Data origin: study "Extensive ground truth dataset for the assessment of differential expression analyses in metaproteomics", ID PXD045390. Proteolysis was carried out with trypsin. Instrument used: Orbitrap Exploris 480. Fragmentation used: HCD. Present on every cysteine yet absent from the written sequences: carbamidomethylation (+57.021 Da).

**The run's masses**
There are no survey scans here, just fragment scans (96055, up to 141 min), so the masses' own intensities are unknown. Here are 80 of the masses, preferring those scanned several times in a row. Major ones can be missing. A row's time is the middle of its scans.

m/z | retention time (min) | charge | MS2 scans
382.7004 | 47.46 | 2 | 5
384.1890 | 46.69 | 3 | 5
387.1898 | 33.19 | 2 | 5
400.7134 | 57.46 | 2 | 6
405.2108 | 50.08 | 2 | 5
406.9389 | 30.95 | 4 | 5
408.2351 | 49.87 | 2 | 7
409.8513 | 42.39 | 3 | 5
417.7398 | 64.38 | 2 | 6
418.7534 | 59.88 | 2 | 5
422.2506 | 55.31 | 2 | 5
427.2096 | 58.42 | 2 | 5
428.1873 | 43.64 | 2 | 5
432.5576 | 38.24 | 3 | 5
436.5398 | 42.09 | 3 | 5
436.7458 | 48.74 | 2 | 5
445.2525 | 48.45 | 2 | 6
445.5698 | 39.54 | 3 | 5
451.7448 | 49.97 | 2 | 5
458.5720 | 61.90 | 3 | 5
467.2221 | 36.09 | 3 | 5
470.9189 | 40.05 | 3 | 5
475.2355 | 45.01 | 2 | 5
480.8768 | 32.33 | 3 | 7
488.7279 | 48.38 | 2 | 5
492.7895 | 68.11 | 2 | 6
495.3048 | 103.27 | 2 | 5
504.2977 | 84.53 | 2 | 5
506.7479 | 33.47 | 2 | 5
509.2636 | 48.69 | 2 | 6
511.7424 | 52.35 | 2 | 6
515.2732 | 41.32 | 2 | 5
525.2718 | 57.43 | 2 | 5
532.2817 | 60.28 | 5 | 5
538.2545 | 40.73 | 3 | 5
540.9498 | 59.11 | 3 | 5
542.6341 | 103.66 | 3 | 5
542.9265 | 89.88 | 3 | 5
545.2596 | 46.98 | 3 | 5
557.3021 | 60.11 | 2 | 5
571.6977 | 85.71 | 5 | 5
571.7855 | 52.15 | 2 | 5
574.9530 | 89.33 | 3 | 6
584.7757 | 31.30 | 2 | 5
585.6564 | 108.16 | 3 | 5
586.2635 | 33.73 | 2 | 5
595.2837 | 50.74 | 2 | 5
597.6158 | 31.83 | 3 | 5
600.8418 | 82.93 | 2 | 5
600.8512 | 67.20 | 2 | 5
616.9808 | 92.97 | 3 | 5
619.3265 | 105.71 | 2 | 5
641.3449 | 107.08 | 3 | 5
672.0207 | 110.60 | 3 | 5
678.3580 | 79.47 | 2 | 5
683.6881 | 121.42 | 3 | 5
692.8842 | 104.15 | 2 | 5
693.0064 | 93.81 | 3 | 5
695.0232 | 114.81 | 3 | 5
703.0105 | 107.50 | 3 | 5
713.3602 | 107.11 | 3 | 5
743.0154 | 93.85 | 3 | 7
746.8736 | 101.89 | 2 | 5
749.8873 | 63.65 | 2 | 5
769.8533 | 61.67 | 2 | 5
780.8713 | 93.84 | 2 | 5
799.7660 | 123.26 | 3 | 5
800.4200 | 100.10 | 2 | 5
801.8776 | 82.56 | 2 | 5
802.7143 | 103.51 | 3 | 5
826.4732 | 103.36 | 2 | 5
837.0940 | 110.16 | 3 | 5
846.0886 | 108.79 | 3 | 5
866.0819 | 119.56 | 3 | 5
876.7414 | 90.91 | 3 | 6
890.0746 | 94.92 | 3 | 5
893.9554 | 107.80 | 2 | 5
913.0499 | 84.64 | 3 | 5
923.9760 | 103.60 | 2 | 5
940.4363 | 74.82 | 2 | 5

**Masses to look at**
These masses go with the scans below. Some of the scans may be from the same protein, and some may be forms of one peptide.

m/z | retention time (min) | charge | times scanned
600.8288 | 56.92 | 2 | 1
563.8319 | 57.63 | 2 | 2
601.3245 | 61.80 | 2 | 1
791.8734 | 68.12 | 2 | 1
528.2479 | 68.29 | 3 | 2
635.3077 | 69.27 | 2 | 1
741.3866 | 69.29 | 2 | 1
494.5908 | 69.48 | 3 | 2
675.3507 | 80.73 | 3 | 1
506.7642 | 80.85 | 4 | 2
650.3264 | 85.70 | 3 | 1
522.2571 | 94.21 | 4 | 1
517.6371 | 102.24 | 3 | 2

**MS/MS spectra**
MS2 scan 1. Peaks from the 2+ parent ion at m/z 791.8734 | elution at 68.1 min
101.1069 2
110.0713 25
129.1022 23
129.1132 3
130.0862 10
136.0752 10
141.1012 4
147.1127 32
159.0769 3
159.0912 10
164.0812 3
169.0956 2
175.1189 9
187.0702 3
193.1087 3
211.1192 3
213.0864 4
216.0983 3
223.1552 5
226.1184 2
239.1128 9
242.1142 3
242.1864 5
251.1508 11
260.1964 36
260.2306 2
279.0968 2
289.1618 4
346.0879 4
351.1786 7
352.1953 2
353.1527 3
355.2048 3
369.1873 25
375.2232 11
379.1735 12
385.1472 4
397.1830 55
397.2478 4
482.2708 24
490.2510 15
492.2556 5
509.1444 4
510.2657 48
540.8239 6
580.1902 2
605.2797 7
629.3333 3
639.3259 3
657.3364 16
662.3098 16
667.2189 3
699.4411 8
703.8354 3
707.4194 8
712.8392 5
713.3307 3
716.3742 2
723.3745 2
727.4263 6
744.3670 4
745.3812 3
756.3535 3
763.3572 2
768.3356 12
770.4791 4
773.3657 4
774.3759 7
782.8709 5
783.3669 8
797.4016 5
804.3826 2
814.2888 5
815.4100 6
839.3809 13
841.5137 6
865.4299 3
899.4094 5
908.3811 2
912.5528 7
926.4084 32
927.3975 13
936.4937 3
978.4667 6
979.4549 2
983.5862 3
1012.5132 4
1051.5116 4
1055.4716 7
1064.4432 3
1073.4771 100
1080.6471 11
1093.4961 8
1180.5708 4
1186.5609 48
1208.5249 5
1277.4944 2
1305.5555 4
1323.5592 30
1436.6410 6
Fragment assignments: 147.1127: y1+; 260.1964: y2+; 375.2232: y3+; 490.2510: y4+; 605.2797: y5+; 768.3356: y6+; 839.3809: y7+; 926.4084: y8+; 1073.4771: y9+; 1186.5609: y10+; 662.3098: y11++; 712.8392: y12++; 756.3535: y13++; 159.0769: b2+; 397.1830: b4+; 510.2657: b5+; 657.3364: b6+; 744.3670: b7+; 815.4100: b8+; 978.4667: b9+; 1093.4961: b10+; 1208.5249: b11+; 1323.5592: b12+; 1436.6410: b13+; 129.1022: y1-H2O+; 130.0862: y1-NH3+; 242.1864: y2-H2O+; 1055.4716: y9-H2O+; 703.8354: y12-H2O++; 242.1142: b3-H2O+; 379.1735: b4-H2O+; 492.2556: b5-H2O+; 639.3259: b6-H2O+; 797.4016: b8-H2O+; 369.1873: a4+; 482.2708: a5+; 716.3742: a7+; 782.8709: p-H2O++; 783.3669: p-NH3++; 211.1192: int(TH-CO); 223.1552: int(HI-CO); 239.1128: int(TH); 251.1508: int(HI); 279.0968: int(YD); 346.0879: int(DDD); 352.1953: int(THI); 101.1069: imm. K; 110.0713: imm. H; 136.0752: imm. Y
Sequence: ASTHIFSAYDDDLK (high, 99%)
Source protein: Phosphate-specific transport system accessory protein PhoU (phoU, Q1MLW3, Rhizobium johnstonii)

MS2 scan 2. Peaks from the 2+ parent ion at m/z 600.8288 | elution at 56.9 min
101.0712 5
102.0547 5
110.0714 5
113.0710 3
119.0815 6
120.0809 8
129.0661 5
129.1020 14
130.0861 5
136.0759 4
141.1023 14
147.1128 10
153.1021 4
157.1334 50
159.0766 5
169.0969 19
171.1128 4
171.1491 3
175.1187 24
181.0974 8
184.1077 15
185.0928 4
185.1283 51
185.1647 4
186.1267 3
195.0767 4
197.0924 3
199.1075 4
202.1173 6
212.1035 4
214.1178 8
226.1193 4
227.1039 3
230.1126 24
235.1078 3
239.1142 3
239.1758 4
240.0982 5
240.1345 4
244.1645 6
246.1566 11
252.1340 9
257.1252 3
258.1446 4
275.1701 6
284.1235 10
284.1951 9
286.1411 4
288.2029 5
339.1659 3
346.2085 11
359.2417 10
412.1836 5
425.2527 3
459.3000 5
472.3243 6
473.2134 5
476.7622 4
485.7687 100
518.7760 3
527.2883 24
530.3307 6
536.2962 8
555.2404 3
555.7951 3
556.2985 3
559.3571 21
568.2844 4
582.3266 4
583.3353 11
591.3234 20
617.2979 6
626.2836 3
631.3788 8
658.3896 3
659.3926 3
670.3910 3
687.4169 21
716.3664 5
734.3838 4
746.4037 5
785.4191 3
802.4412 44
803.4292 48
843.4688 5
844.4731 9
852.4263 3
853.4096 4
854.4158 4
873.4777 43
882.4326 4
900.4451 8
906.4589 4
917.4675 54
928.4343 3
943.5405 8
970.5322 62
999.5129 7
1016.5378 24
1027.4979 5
Fragment assignments: 147.1128: y1+; 275.1701: y2+; 346.2085: y3+; 530.3307: y5+; 631.3788: y6+; 746.4037: y7+; 803.4292: y8+; 917.4675: y9+; 1016.5378: y10+; 185.1283: b2+; 284.1951: b3+; 129.1020: y1-H2O+; 130.0861: y1-NH3+; 258.1446: y2-NH3+; 785.4191: y8-H2O+; 900.4451: y9-NH3+; 999.5129: y10-NH3+; 157.1334: a2+; 101.0712: imm. Q
Sequence: ALVNGDTALAQK (fairly high, 90%)
Source protein: Phosphate-specific transport system accessory protein PhoU (phoU, Q1MLW3, Rhizobium johnstonii)

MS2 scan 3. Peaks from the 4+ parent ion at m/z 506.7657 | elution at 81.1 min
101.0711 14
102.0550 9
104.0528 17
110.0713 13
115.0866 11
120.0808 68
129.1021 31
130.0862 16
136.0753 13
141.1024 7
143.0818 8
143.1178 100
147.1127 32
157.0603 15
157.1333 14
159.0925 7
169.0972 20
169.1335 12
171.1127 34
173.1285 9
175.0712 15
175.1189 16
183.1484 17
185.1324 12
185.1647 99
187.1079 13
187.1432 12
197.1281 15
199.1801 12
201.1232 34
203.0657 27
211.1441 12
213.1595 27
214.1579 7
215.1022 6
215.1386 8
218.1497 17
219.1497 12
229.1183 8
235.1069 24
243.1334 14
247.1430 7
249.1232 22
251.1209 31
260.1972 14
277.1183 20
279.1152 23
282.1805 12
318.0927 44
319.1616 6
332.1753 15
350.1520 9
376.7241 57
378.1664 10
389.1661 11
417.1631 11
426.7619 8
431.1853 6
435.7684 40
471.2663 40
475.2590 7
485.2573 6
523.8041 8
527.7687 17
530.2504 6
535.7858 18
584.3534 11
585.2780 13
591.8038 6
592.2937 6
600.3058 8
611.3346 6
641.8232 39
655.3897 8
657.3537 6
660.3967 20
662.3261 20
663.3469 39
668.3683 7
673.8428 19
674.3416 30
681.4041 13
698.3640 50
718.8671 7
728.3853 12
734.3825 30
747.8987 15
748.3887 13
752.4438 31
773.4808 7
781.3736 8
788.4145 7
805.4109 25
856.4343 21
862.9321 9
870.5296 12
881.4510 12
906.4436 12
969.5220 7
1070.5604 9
Fragment assignments: 147.1127: y1+; 319.1616: y3+; 527.7687: y9++; 585.2780: y10++; 641.8232: y11++; 698.3640: y12++; 747.8987: y13++; 805.4109: y14++; 862.9321: y15++; 906.4436: y16++; 213.1595: b2+; 530.2504: b5+; 129.1021: y1-H2O+; 130.0862: y1-NH3+; 282.1805: b3-H2O+; 185.1647: a2+; 318.0927: int(SDD); 417.1631: int(SDDV); 102.0550: imm. E; 110.0713: imm. H
Sequence: VISDDVILDHAEREIGDK (high, 99%)
Source protein: Phosphate-specific transport system accessory protein PhoU (phoU, Q1MLW3, Rhizobium johnstonii)

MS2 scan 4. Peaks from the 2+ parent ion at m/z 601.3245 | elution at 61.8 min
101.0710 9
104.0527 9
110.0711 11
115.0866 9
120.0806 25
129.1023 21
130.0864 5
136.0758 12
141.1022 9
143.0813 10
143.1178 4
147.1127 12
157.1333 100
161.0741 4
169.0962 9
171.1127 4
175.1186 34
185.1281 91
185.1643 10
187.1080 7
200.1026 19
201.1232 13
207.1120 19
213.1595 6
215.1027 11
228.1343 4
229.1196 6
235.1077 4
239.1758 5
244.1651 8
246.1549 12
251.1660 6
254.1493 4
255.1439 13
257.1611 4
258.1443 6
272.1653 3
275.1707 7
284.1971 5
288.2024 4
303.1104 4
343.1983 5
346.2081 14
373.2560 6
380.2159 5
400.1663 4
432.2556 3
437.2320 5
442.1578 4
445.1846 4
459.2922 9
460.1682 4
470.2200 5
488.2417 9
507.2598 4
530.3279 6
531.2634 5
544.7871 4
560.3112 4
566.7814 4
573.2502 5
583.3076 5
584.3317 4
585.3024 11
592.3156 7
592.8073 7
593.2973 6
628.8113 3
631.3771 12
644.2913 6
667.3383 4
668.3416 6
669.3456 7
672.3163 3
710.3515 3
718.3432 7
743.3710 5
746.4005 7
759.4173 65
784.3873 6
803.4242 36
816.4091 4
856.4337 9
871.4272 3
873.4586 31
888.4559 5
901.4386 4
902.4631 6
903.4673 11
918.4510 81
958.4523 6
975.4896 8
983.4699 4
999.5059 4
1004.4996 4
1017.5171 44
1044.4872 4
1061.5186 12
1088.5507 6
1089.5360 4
Against scan 2, this peptide measures about 0.99 Da heavier. Recurring here: that scan's b3+, y1+, y2+, y3+, y5+, y6+, y7+ and y8+. Moved by the same mass: scan 2's y9+ to 918.4510, y10+ to 1017.5171.
Fragment assignments: 147.1127: y1+; 275.1707: y2+; 346.2081: y3+; 459.2922: y4+; 530.3279: y5+; 631.3771: y6+; 746.4005: y7+; 803.4242: y8+; 918.4510: y9+; 1017.5171: y10+; 185.1281: b2+; 284.1971: b3+; 672.3163: b7+; 856.4337: b9+; 129.1023: y1-H2O+; 130.0864: y1-NH3+; 257.1611: y2-H2O+; 258.1443: y2-NH3+; 999.5059: y10-H2O+; 157.1333: a2+; 592.3156: p-H2O++; 592.8073: p-NH3++; 185.1643: int(LV-CO); 187.1080: int(VN(+0.98)-CO); 200.1026: int(AQ); 213.1595: int(LV); 215.1027: int(VN(+0.98)); 101.0710: imm. Q
Sequence: ALVN(+0.98)GDTALAQK (high, 99%)
Source protein: Phosphate-specific transport system accessory protein PhoU (phoU, Q1MLW3, Rhizobium johnstonii)

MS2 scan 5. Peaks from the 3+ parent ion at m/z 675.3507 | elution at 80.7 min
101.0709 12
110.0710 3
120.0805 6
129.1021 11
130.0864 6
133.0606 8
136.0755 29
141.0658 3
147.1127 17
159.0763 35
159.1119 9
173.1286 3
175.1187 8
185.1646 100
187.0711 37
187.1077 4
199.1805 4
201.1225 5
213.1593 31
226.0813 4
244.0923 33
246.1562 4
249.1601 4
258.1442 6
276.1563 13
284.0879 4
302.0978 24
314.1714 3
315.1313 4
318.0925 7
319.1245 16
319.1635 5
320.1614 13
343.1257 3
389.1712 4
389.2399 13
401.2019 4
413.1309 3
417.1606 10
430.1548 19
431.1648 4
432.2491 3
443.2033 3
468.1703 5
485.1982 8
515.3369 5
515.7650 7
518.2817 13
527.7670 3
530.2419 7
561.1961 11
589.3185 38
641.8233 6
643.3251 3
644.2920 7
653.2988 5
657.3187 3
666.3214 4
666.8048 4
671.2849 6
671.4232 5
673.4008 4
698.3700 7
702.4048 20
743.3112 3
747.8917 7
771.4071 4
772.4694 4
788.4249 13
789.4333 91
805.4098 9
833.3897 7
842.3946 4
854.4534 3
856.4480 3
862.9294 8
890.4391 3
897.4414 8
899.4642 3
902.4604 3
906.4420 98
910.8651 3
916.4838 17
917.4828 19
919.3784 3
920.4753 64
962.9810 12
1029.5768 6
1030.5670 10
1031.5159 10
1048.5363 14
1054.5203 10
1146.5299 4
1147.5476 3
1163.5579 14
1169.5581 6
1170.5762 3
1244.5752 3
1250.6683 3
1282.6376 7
Same neutral mass as scan 3, in a different charge state and at about the same time. Recurring here: scan 3's y3+, y9++, y11++, y12++, y13++, y14++, y15++ and y16++.
Fragment assignments: 147.1127: y1+; 319.1635: y3+; 432.2491: y4+; 917.4828: y8+; 1054.5203: y9+; 527.7670: y9++; 1169.5581: y10+; 1282.6376: y11+; 641.8233: y11++; 698.3700: y12++; 747.8917: y13++; 805.4098: y14++; 862.9294: y15++; 906.4420: y16++; 962.9810: y17++; 213.1593: b2+; 530.2419: b5+; 129.1021: y1-H2O+; 130.0864: y1-NH3+; 899.4642: y8-H2O+; 897.4414: y16-H2O++; 185.1646: a2+; 318.0925: int(SDD); 417.1606: int(SDDV); 110.0710: imm. H
Sequence: VISDDVILDHAEREIGDK (fairly high, 95%)
Source protein: Phosphate-specific transport system accessory protein PhoU (phoU, Q1MLW3, Rhizobium johnstonii)
Looks chimeric with: DADQMSIAEIEK, charge 2, m/z 675.32; its peaks: 187.0711: b2+; 276.1563: y2+; 302.0978: b3+; 389.2399: y3+; 430.1548: b4+; 518.2817: y4+; 561.1961: b5+; 589.3185: y5+; 702.4048: y6+; 789.4333: y7+; 920.4753: y8+; 1048.5363: y9+; 1163.5579: y10+

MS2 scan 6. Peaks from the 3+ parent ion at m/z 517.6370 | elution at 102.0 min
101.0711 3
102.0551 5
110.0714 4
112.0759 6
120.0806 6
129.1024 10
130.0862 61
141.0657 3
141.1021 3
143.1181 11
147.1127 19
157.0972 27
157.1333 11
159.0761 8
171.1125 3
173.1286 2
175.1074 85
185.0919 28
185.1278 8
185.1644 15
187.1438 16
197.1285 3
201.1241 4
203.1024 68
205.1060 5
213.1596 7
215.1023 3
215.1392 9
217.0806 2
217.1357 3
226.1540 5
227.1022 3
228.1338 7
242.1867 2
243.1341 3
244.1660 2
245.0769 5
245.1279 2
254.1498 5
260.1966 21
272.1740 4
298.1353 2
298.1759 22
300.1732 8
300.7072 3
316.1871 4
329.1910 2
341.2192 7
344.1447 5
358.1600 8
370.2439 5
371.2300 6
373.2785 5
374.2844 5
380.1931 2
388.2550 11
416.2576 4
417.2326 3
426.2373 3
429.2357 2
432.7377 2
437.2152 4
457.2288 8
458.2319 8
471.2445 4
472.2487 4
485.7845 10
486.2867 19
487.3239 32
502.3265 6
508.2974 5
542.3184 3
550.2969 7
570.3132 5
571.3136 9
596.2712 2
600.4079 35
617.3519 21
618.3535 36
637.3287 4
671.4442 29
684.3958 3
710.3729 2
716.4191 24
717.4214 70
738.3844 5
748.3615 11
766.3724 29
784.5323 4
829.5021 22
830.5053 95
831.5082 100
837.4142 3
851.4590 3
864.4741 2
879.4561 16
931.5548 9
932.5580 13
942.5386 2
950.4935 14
Fragment assignments: 147.1127: y1+; 260.1966: y2+; 388.2550: y3+; 487.3239: y4+; 244.1660: y4++; 600.4079: y5+; 300.7072: y5++; 671.4442: y6+; 784.5323: y7+; 171.1125: b2+; 437.2152: b4+; 550.2969: b5+; 637.3287: b6+; 766.3724: b7+; 879.4561: b8+; 950.4935: b9+; 129.1024: y1-H2O+; 130.0862: y1-NH3+; 242.1867: y2-H2O+; 370.2439: y3-H2O+; 371.2300: y3-NH3+; 748.3615: b7-H2O+; 143.1181: a2+; 851.4590: a8+; 341.2192: int(LVQ); 380.1931: int(LEH); 101.0711: imm. Q; 102.0551: imm. E; 110.0714: imm. H
Sequence: GLEHLSELALVQLK with an M+1 precursor (high, 99%)
Source protein: Phosphate-specific transport system accessory protein PhoU (phoU, Q1MLW3, Rhizobium johnstonii)

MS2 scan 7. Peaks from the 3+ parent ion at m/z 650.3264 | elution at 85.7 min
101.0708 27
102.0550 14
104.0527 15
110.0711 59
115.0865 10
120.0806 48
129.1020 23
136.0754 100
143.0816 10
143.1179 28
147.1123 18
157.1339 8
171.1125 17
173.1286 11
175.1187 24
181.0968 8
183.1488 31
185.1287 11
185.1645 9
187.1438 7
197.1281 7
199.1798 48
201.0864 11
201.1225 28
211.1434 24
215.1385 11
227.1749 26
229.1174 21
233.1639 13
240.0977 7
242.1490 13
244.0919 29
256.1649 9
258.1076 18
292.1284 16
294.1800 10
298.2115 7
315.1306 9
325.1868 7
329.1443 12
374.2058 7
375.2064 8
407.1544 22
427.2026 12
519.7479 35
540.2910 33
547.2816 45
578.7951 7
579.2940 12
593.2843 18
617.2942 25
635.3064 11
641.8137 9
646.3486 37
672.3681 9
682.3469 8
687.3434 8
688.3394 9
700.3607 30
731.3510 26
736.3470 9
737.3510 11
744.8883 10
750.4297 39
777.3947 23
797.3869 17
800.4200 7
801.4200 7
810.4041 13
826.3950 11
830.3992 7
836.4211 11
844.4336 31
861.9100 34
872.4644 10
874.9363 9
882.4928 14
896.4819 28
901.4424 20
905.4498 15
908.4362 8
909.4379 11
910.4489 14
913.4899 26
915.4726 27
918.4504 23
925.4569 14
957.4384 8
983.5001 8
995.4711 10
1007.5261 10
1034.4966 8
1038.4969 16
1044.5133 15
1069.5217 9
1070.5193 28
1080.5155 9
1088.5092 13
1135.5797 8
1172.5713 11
Fragment assignments: 175.1187: y1+; 547.2816: y5+; 646.3486: y6+; 777.3947: y7+; 905.4498: y8+; 1034.4966: y9+; 731.3510: b7+; 844.4336: b8+; 915.4726: b9+; 1044.5133: b10+; 1172.5713: b11+; 1088.5092: y10-NH3+; 101.0708: imm. Q; 102.0550: imm. E; 104.0527: imm. M
Sequence: RISEMGGLAEQMVGESVR (fairly high, 90%)
Source protein: Phosphate-specific transport system accessory protein PhoU (phoU, Q1MLW3, Rhizobium johnstonii)

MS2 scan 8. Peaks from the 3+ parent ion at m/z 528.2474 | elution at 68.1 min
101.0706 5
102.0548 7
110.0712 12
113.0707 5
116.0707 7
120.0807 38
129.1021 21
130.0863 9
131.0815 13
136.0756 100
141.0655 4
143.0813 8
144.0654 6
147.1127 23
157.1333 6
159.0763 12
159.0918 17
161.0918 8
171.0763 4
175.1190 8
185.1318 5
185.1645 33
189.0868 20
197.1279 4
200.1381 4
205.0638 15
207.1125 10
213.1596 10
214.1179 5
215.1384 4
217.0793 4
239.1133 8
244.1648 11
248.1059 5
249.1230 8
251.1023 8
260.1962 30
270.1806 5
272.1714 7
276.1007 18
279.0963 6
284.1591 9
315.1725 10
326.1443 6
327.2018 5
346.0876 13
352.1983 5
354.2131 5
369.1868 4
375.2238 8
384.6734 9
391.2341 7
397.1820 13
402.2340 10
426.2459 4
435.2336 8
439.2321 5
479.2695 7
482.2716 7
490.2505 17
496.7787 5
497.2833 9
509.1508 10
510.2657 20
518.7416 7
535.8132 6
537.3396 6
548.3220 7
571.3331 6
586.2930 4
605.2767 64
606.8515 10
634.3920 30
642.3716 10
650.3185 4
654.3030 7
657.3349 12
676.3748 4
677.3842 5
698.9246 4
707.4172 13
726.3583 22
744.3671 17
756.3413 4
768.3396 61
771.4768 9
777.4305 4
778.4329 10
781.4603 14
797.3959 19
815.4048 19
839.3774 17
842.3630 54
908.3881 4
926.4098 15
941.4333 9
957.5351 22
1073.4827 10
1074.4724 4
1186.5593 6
Same neutral mass as scan 1, in a different charge state and at about the same time. The peaks in common include that scan's y3+, y4+, y5+, y6+, y7+, y8+, y9+ and y10+.
Fragment assignments: 147.1127: y1+; 260.1962: y2+; 375.2238: y3+; 490.2505: y4+; 605.2767: y5+; 768.3396: y6+; 384.6734: y6++; 839.3774: y7+; 926.4098: y8+; 1073.4827: y9+; 1186.5593: y10+; 159.0763: b2+; 397.1820: b4+; 510.2657: b5+; 657.3349: b6+; 744.3671: b7+; 815.4048: b8+; 129.1021: y1-H2O+; 130.0863: y1-NH3+; 141.0655: b2-H2O+; 726.3583: b7-H2O+; 797.3959: b8-H2O+; 131.0815: a2+; 369.1868: a4+; 482.2716: a5+; 161.0918: int(ST-CO); 171.0763: int(ST-H2O); 189.0868: int(ST); 239.1133: int(TH); 251.1023: int(YD-CO); 279.0963: int(YD); 326.1443: int(STH); 346.0876: int(DDD); 352.1983: int(THI); 439.2321: int(STHI); 509.1508: int(YDDD); 110.0712: imm. H; 120.0807: imm. F; 136.0756: imm. Y
Sequence: ASTHIFSAYDDDLK (fairly high, 90%)
Source protein: Phosphate-specific transport system accessory protein PhoU (phoU, Q1MLW3, Rhizobium johnstonii)

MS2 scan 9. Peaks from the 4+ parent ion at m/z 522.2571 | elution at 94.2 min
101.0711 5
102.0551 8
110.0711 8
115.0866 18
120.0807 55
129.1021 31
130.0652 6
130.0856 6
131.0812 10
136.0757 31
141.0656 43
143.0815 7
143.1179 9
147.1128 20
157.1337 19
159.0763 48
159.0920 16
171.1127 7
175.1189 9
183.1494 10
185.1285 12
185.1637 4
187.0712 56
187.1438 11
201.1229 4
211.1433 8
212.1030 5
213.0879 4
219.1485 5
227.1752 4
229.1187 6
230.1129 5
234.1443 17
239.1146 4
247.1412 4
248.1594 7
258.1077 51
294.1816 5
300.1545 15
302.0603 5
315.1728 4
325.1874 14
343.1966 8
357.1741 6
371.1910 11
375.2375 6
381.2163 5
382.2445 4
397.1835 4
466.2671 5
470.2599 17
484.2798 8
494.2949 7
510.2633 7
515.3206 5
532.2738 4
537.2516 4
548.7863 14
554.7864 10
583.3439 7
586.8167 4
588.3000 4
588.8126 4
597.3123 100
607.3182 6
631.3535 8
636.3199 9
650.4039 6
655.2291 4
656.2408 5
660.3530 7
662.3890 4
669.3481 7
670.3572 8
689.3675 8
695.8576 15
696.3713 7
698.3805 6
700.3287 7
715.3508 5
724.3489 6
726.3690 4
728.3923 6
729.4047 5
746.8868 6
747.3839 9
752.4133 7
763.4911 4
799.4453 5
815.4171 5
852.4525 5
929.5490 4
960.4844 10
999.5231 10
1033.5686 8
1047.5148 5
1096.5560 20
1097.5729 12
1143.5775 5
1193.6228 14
Against scan 1, the neutral mass is about 503.27 Da heavier. Recurring here: scan 1's b2+, b4+, b5+ and b8+.
Fragment assignments: 175.1189: y1+; 375.2375: y3+; 650.4039: y5+; 763.4911: y6+; 382.2445: y6++; 554.7864: y9++; 636.3199: y10++; 715.3508: y12++; 159.0763: b2+; 397.1835: b4+; 510.2633: b5+; 815.4171: b8+; 141.0656: b2-H2O+; 726.3690: b7-H2O+; 131.0812: a2+; 110.0711: imm. H; 120.0807: imm. F; 136.0757: imm. Y
Sequence: ASTHIFSAYDDDLKFLSR (fairly high, 90%)
Source protein: Phosphate-specific transport system accessory protein PhoU (phoU, Q1MLW3, Rhizobium johnstonii)
Looks chimeric with: VALDAILAASQPHHFPAVTK, charge 4, m/z 522.29; its peaks: 147.1128: y1+; 171.1127: b2+; 248.1594: y2+; 470.2599: b5+; 515.3206: y5+; 583.3439: b6+; 662.3890: y6+; 799.4453: y7+

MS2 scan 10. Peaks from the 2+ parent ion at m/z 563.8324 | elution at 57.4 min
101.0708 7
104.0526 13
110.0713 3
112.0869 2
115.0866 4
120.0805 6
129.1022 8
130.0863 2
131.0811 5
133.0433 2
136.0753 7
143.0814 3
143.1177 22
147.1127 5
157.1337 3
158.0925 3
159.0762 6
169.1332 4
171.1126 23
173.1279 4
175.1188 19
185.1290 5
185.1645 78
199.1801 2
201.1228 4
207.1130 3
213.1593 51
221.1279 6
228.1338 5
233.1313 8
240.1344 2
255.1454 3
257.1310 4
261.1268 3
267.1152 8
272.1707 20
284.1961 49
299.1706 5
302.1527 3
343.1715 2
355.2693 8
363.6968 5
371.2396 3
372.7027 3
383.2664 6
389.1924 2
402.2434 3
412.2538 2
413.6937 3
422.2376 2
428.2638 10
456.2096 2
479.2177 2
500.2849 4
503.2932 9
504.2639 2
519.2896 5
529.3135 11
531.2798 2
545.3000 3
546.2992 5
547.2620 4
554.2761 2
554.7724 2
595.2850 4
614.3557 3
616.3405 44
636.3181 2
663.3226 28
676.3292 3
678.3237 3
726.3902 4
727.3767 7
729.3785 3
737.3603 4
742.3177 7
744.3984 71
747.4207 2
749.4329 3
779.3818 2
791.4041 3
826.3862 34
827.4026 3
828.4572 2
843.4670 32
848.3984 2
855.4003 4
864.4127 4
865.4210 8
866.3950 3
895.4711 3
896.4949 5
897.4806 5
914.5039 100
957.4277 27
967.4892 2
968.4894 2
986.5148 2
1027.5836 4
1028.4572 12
Fragment assignments: 175.1188: y1+; 272.1707: y2+; 371.2396: y3+; 428.2638: y4+; 529.3135: y5+; 616.3405: y6+; 744.3984: y7+; 372.7027: y7++; 843.4670: y8+; 422.2376: y8++; 914.5039: y9+; 1027.5836: y10+; 213.1593: b2+; 284.1961: b3+; 383.2664: b4+; 158.0925: y1-NH3+; 255.1454: y2-NH3+; 726.3902: y7-H2O+; 727.3767: y7-NH3+; 363.6968: y7-H2O++; 896.4949: y9-H2O+; 897.4806: y9-NH3+; 185.1645: a2+; 355.2693: a4+; 131.0811: int(TG-CO); 157.1337: int(IA-CO); 159.0762: int(TG); 185.1290: int(IA); 228.1338: int(VQ); 299.1706: int(AVQ); 412.2538: int(IAVQ); 101.0708: imm. Q; 112.0869: imm. R-NH3
Sequence: VIAVQSTGVPR (high, 99%)
Source protein: Phosphate-specific transport system accessory protein PhoU (phoU, Q1MLW3, Rhizobium johnstonii)
Looks chimeric with: VAMYCTGGIR, charge 2, m/z 564.27; its peaks: 171.1126: b2+; 302.1527: b3+; 402.2434: y4+; 503.2932: y5+; 663.3226: y6+; 826.3862: y7+; 957.4277: y8+; 1028.4572: y9+

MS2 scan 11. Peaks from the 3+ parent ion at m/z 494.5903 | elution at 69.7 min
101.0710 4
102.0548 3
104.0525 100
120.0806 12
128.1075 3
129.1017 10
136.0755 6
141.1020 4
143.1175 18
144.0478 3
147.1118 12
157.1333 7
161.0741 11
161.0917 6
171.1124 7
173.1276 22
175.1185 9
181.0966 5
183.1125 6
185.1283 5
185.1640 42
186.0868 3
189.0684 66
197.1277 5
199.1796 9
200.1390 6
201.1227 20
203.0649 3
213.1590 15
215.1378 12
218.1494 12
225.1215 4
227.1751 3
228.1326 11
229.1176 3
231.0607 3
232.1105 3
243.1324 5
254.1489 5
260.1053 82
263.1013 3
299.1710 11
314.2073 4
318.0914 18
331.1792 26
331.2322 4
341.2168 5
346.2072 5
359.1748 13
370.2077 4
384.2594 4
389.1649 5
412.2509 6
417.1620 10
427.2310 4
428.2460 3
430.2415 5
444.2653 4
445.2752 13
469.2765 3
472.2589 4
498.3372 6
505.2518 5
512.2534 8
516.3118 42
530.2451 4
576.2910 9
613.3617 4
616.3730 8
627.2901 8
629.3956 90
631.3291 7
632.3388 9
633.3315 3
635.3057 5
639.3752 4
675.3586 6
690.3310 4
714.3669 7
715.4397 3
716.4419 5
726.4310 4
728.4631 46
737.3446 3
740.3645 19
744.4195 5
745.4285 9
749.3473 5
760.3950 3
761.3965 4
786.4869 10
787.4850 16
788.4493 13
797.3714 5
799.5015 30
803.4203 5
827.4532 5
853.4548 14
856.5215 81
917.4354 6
Compared with scan 5, the neutral mass is about 542.28 Da lighter. Shared peaks include scan 5's b2+ and b5+. Shifted by that mass, divided by the ion's charge: scan 5's y10+ to 627.2901 (y5+ here), y11+ to 740.3645 (y6+ here), y12++ to 427.2310 (y7++ here), y16++ to 635.3057 (y11++ here).
Fragment assignments: 175.1185: y1+; 512.2534: y4+; 627.2901: y5+; 740.3645: y6+; 853.4548: y7+; 427.2310: y7++; 635.3057: y11++; 213.1590: b2+; 530.2451: b5+; 185.1640: a2+; 102.0548: imm. E
Sequence: VISDDVILDHAER (fairly high, 90%)
Source protein: Phosphate-specific transport system accessory protein PhoU (phoU, Q1MLW3, Rhizobium johnstonii)
Looks chimeric with: MGAVLANIAK, charge 2, m/z 494.29; its peaks: 147.1118: y1+; 189.0684: b2+; 218.1494: y2+; 260.1053: b3+; 331.2322: y3+; 359.1748: b4+; 445.2752: y4+; 472.2589: b5+; 516.3118: y5+; 629.3956: y6+; 728.4631: y7+; 799.5015: y8+; 856.5215: y9+

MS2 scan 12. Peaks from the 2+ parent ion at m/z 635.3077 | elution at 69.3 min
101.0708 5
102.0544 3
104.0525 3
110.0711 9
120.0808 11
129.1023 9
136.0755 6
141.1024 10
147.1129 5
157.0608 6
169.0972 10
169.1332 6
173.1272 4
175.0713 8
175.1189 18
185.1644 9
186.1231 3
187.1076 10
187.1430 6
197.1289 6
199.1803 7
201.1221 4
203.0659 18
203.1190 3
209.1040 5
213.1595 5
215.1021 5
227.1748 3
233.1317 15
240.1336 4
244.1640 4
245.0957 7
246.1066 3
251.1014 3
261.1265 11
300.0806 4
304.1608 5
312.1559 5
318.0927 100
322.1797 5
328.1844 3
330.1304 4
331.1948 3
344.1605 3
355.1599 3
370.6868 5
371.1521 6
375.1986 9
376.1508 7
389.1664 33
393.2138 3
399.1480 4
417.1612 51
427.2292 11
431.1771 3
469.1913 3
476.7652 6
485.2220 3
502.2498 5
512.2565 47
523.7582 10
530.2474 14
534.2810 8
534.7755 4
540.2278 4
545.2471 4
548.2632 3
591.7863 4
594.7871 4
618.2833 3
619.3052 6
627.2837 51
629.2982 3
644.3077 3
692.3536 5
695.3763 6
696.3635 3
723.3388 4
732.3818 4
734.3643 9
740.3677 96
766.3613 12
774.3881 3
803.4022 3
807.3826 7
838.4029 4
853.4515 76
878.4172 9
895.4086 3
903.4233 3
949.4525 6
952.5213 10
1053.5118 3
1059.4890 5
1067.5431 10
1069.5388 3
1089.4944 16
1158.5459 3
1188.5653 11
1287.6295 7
Relative to scan 11, this peptide measures about 212.15 Da lighter. Recurring here: scan 11's y1+, y4+, y5+, y6+, y7+ and y7++. Moved by the same mass: that scan's b5+ to 318.0927 (b3+ here).
Fragment assignments: 175.1189: y1+; 304.1608: y2+; 375.1986: y3+; 512.2565: y4+; 627.2837: y5+; 740.3677: y6+; 370.6868: y6++; 853.4515: y7+; 427.2292: y7++; 952.5213: y8+; 476.7652: y8++; 1067.5431: y9+; 534.2810: y9++; 591.7863: y10++; 203.0659: b2+; 318.0927: b3+; 417.1612: b4+; 530.2474: b5+; 895.4086: b8+; 723.3388: y6-NH3+; 300.0806: b3-H2O+; 399.1480: b4-H2O+; 175.0713: a2+; 389.1664: a4+; 502.2498: a5+; 185.1644: int(VI-CO); 187.1076: int(DV-CO); 199.1803: int(IL-CO); 209.1040: int(HA); 213.1595: int(VI); 215.1021: int(DV); 227.1748: int(IL); 328.1844: int(DVI); 330.1304: int(DDV); 102.0544: imm. E; 110.0711: imm. H
Sequence: SDDVILDHAER (high, 99%)
Source protein: Phosphate-specific transport system accessory protein PhoU (phoU, Q1MLW3, Rhizobium johnstonii)

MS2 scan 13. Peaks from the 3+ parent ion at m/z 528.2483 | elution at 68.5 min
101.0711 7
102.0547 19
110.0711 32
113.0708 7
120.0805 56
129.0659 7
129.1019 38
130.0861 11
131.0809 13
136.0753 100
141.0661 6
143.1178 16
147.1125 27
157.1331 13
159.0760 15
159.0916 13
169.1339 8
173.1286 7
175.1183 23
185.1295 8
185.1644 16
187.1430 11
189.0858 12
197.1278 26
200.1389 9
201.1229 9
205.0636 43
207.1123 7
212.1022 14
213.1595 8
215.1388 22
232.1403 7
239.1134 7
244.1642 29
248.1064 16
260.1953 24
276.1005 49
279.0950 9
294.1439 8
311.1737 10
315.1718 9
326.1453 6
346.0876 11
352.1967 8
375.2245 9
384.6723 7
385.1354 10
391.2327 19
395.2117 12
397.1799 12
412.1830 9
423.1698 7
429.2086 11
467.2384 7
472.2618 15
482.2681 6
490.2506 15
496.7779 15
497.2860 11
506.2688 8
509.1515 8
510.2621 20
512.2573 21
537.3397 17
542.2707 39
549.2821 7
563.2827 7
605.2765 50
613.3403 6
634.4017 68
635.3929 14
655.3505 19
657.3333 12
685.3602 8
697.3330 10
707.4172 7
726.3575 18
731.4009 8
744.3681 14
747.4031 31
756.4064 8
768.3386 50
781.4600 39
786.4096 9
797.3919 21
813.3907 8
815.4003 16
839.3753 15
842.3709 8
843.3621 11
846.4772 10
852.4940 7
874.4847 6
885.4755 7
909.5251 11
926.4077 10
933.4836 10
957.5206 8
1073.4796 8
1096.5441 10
The same precursor as scan 8 and at about the same time. The peaks in common include scan 8's y3+, y4+, y5+, y6+, y6++, y7+, y8+ and y9+.
Fragment assignments: 147.1125: y1+; 260.1953: y2+; 375.2245: y3+; 490.2506: y4+; 605.2765: y5+; 768.3386: y6+; 384.6723: y6++; 839.3753: y7+; 926.4077: y8+; 1073.4796: y9+; 159.0760: b2+; 397.1799: b4+; 510.2621: b5+; 657.3333: b6+; 744.3681: b7+; 815.4003: b8+; 129.1019: y1-H2O+; 130.0861: y1-NH3+; 141.0661: b2-H2O+; 726.3575: b7-H2O+; 797.3919: b8-H2O+; 131.0809: a2+; 482.2681: a5+; 326.1453: int(STH); 346.0876: int(DDD); 352.1967: int(THI); 509.1515: int(YDDD); 110.0711: imm. H; 120.0805: imm. F; 136.0753: imm. Y
Sequence: ASTHIFSAYDDDLK (high, 99%)
Source protein: Phosphate-specific transport system accessory protein PhoU (phoU, Q1MLW3, Rhizobium johnstonii)

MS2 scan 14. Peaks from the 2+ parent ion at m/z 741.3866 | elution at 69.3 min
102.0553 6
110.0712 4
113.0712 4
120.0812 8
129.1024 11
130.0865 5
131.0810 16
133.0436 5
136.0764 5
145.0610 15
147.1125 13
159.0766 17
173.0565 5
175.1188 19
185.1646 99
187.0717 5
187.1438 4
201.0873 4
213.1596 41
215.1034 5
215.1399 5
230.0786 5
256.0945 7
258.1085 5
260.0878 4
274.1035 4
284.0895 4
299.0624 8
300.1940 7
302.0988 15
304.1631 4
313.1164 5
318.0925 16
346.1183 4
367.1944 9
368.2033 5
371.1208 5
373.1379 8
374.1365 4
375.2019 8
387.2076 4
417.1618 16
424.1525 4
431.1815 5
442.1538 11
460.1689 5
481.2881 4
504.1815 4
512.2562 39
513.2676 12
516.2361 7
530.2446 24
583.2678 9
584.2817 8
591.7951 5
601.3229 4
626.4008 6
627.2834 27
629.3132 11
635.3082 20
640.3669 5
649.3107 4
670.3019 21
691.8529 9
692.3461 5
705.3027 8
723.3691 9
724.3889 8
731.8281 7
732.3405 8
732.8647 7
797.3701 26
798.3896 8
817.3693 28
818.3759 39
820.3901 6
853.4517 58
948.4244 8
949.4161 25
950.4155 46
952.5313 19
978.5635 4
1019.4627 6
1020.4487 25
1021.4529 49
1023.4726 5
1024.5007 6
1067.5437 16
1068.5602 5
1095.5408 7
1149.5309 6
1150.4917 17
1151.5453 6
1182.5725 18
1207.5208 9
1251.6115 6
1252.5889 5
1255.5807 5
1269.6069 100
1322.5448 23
The same neutral mass as scan 11, at another charge and at about the same time. The peaks in common include scan 11's b2+, b5+, y1+, y4+, y5+, y7+ and y11++.
Fragment assignments: 175.1188: y1+; 304.1631: y2+; 375.2019: y3+; 512.2562: y4+; 627.2834: y5+; 853.4517: y7+; 952.5313: y8+; 1067.5437: y9+; 1182.5725: y10+; 591.7951: y10++; 1269.6069: y11+; 635.3082: y11++; 691.8529: y12++; 213.1596: b2+; 300.1940: b3+; 530.2446: b5+; 629.3132: b6+; 1252.5889: y11-NH3+; 724.3889: b7-H2O+; 185.1646: a2+; 601.3229: a6+; 732.8647: p-NH3++; 201.0873: int(AE); 215.1034: int(DV); 318.0925: int(SDD); 417.1618: int(SDDV); 102.0553: imm. E; 110.0712: imm. H
Sequence: VISDDVILDHAER (high, 99%)
Source protein: Phosphate-specific transport system accessory protein PhoU (phoU, Q1MLW3, Rhizobium johnstonii)

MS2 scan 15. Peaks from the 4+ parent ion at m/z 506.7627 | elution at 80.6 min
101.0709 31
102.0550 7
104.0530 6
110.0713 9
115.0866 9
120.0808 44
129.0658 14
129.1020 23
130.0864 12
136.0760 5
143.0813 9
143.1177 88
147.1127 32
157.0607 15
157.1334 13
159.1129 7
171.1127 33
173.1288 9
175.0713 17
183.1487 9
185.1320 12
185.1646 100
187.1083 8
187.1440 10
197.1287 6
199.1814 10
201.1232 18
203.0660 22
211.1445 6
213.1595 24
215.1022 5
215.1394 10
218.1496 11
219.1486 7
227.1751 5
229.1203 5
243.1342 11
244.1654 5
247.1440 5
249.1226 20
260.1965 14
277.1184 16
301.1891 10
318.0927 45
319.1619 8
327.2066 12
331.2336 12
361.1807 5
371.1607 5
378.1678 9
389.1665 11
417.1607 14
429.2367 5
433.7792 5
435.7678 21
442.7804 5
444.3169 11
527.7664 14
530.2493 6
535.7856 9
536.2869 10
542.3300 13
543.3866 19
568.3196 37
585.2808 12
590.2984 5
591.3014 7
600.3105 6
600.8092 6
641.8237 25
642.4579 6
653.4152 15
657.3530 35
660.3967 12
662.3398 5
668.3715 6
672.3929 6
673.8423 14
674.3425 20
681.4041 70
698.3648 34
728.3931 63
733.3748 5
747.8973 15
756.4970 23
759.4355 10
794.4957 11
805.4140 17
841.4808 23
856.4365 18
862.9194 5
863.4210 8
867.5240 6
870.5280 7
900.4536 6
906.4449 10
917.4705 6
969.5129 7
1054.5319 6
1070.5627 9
The same neutral mass as scan 5, at another charge and at about the same time. The peaks in common include scan 5's y9+, y9++, y11++, y12++, y13++, y14++, y15++ and y16++.
Fragment assignments: 147.1127: y1+; 319.1619: y3+; 917.4705: y8+; 1054.5319: y9+; 527.7664: y9++; 585.2808: y10++; 641.8237: y11++; 698.3648: y12++; 747.8973: y13++; 805.4140: y14++; 862.9194: y15++; 906.4449: y16++; 213.1595: b2+; 530.2493: b5+; 129.1020: y1-H2O+; 130.0864: y1-NH3+; 185.1646: a2+; 318.0927: int(SDD); 417.1607: int(SDDV); 102.0550: imm. E; 110.0713: imm. H; 863.4210: y15++ isotope
Sequence: VISDDVILDHAEREIGDK (high, 99%)
Source protein: Phosphate-specific transport system accessory protein PhoU (phoU, Q1MLW3, Rhizobium johnstonii)
Looks chimeric with: AVFETLGMHDVVAK, charge 3, m/z 506.27; its peaks: 171.1127: b2+; 218.1496: y2+; 668.3715: y6+; 856.4365: y8+; 969.5129: y9+; 1070.5627: y10+

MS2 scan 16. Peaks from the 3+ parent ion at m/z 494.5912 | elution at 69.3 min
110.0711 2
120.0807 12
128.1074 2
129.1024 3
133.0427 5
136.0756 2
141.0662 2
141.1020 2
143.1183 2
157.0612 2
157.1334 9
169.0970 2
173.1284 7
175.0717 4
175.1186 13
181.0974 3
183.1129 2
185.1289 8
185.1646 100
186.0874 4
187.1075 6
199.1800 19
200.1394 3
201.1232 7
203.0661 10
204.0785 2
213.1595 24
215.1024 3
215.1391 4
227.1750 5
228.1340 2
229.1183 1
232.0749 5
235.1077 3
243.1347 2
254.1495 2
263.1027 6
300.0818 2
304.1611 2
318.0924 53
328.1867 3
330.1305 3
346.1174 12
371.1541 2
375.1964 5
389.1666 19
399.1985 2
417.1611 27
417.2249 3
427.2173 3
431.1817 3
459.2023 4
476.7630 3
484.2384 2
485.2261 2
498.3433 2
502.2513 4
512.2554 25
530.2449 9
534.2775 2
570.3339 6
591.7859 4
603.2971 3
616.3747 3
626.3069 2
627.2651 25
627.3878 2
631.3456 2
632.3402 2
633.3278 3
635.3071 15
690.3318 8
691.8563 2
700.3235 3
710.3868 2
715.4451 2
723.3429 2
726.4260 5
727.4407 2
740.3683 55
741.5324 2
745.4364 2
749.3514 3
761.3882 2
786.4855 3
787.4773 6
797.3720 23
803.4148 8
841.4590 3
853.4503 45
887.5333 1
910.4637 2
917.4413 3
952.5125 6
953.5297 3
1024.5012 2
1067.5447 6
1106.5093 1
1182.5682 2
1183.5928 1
Same precursor as scan 11 and at about the same time. The peaks in common include that scan's b2+, b5+, y1+, y4+, y6+, y7+ and y11++.
Fragment assignments: 175.1186: y1+; 304.1611: y2+; 375.1964: y3+; 512.2554: y4+; 740.3683: y6+; 853.4503: y7+; 952.5125: y8+; 476.7630: y8++; 1067.5447: y9+; 534.2775: y9++; 1182.5682: y10+; 591.7859: y10++; 635.3071: y11++; 691.8563: y12++; 213.1595: b2+; 530.2449: b5+; 723.3429: y6-NH3+; 626.3069: y11-H2O++; 185.1646: a2+; 502.2513: a5+; 173.1284: int(IS-CO); 175.0717: int(SD-CO); 183.1129: int(IS-H2O); 187.1075: int(DV-CO); 199.1800: int(IL-CO); 201.1232: int(IS); 203.0661: int(SD); 215.1024: int(DV); 227.1750: int(IL); 229.1183: int(LD); 300.0818: int(SDD-H2O); 318.0924: int(SDD); 328.1867: int(DVI); 330.1305: int(DDV); 417.1611: int(SDDV); 110.0711: imm. H
Sequence: VISDDVILDHAER (high, 99%)
Source protein: Phosphate-specific transport system accessory protein PhoU (phoU, Q1MLW3, Rhizobium johnstonii)

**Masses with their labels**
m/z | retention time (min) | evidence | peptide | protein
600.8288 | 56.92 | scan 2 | ALVNGDTALAQK | phoU
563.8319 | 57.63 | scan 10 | VIAVQSTGVPR | phoU
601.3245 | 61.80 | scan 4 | ALVN(+0.98)GDTALAQK | phoU
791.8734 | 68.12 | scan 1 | ASTHIFSAYDDDLK | phoU
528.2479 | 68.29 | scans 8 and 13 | ASTHIFSAYDDDLK | phoU
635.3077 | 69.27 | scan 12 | SDDVILDHAER | phoU
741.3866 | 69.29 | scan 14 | VISDDVILDHAER | phoU
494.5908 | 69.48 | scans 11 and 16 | VISDDVILDHAER | phoU
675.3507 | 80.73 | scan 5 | VISDDVILDHAEREIGDK | phoU
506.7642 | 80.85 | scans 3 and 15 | VISDDVILDHAEREIGDK | phoU
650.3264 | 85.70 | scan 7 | RISEMGGLAEQMVGESVR | phoU
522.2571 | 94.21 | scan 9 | ASTHIFSAYDDDLKFLSR | phoU
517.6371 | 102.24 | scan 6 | GLEHLSELALVQLK with an M+1 precursor | phoU

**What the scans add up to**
- Scans 1, 2, 3, 4, 5, 6, 7, 8, 9, 10, 11, 12, 13, 14, 15 and 16: 9 peptides of Phosphate-specific transport system accessory protein PhoU (phoU, Q1MLW3, Rhizobium johnstonii). These scans cover residues 2-67, 109-119 and 124-137 of its 237 residues.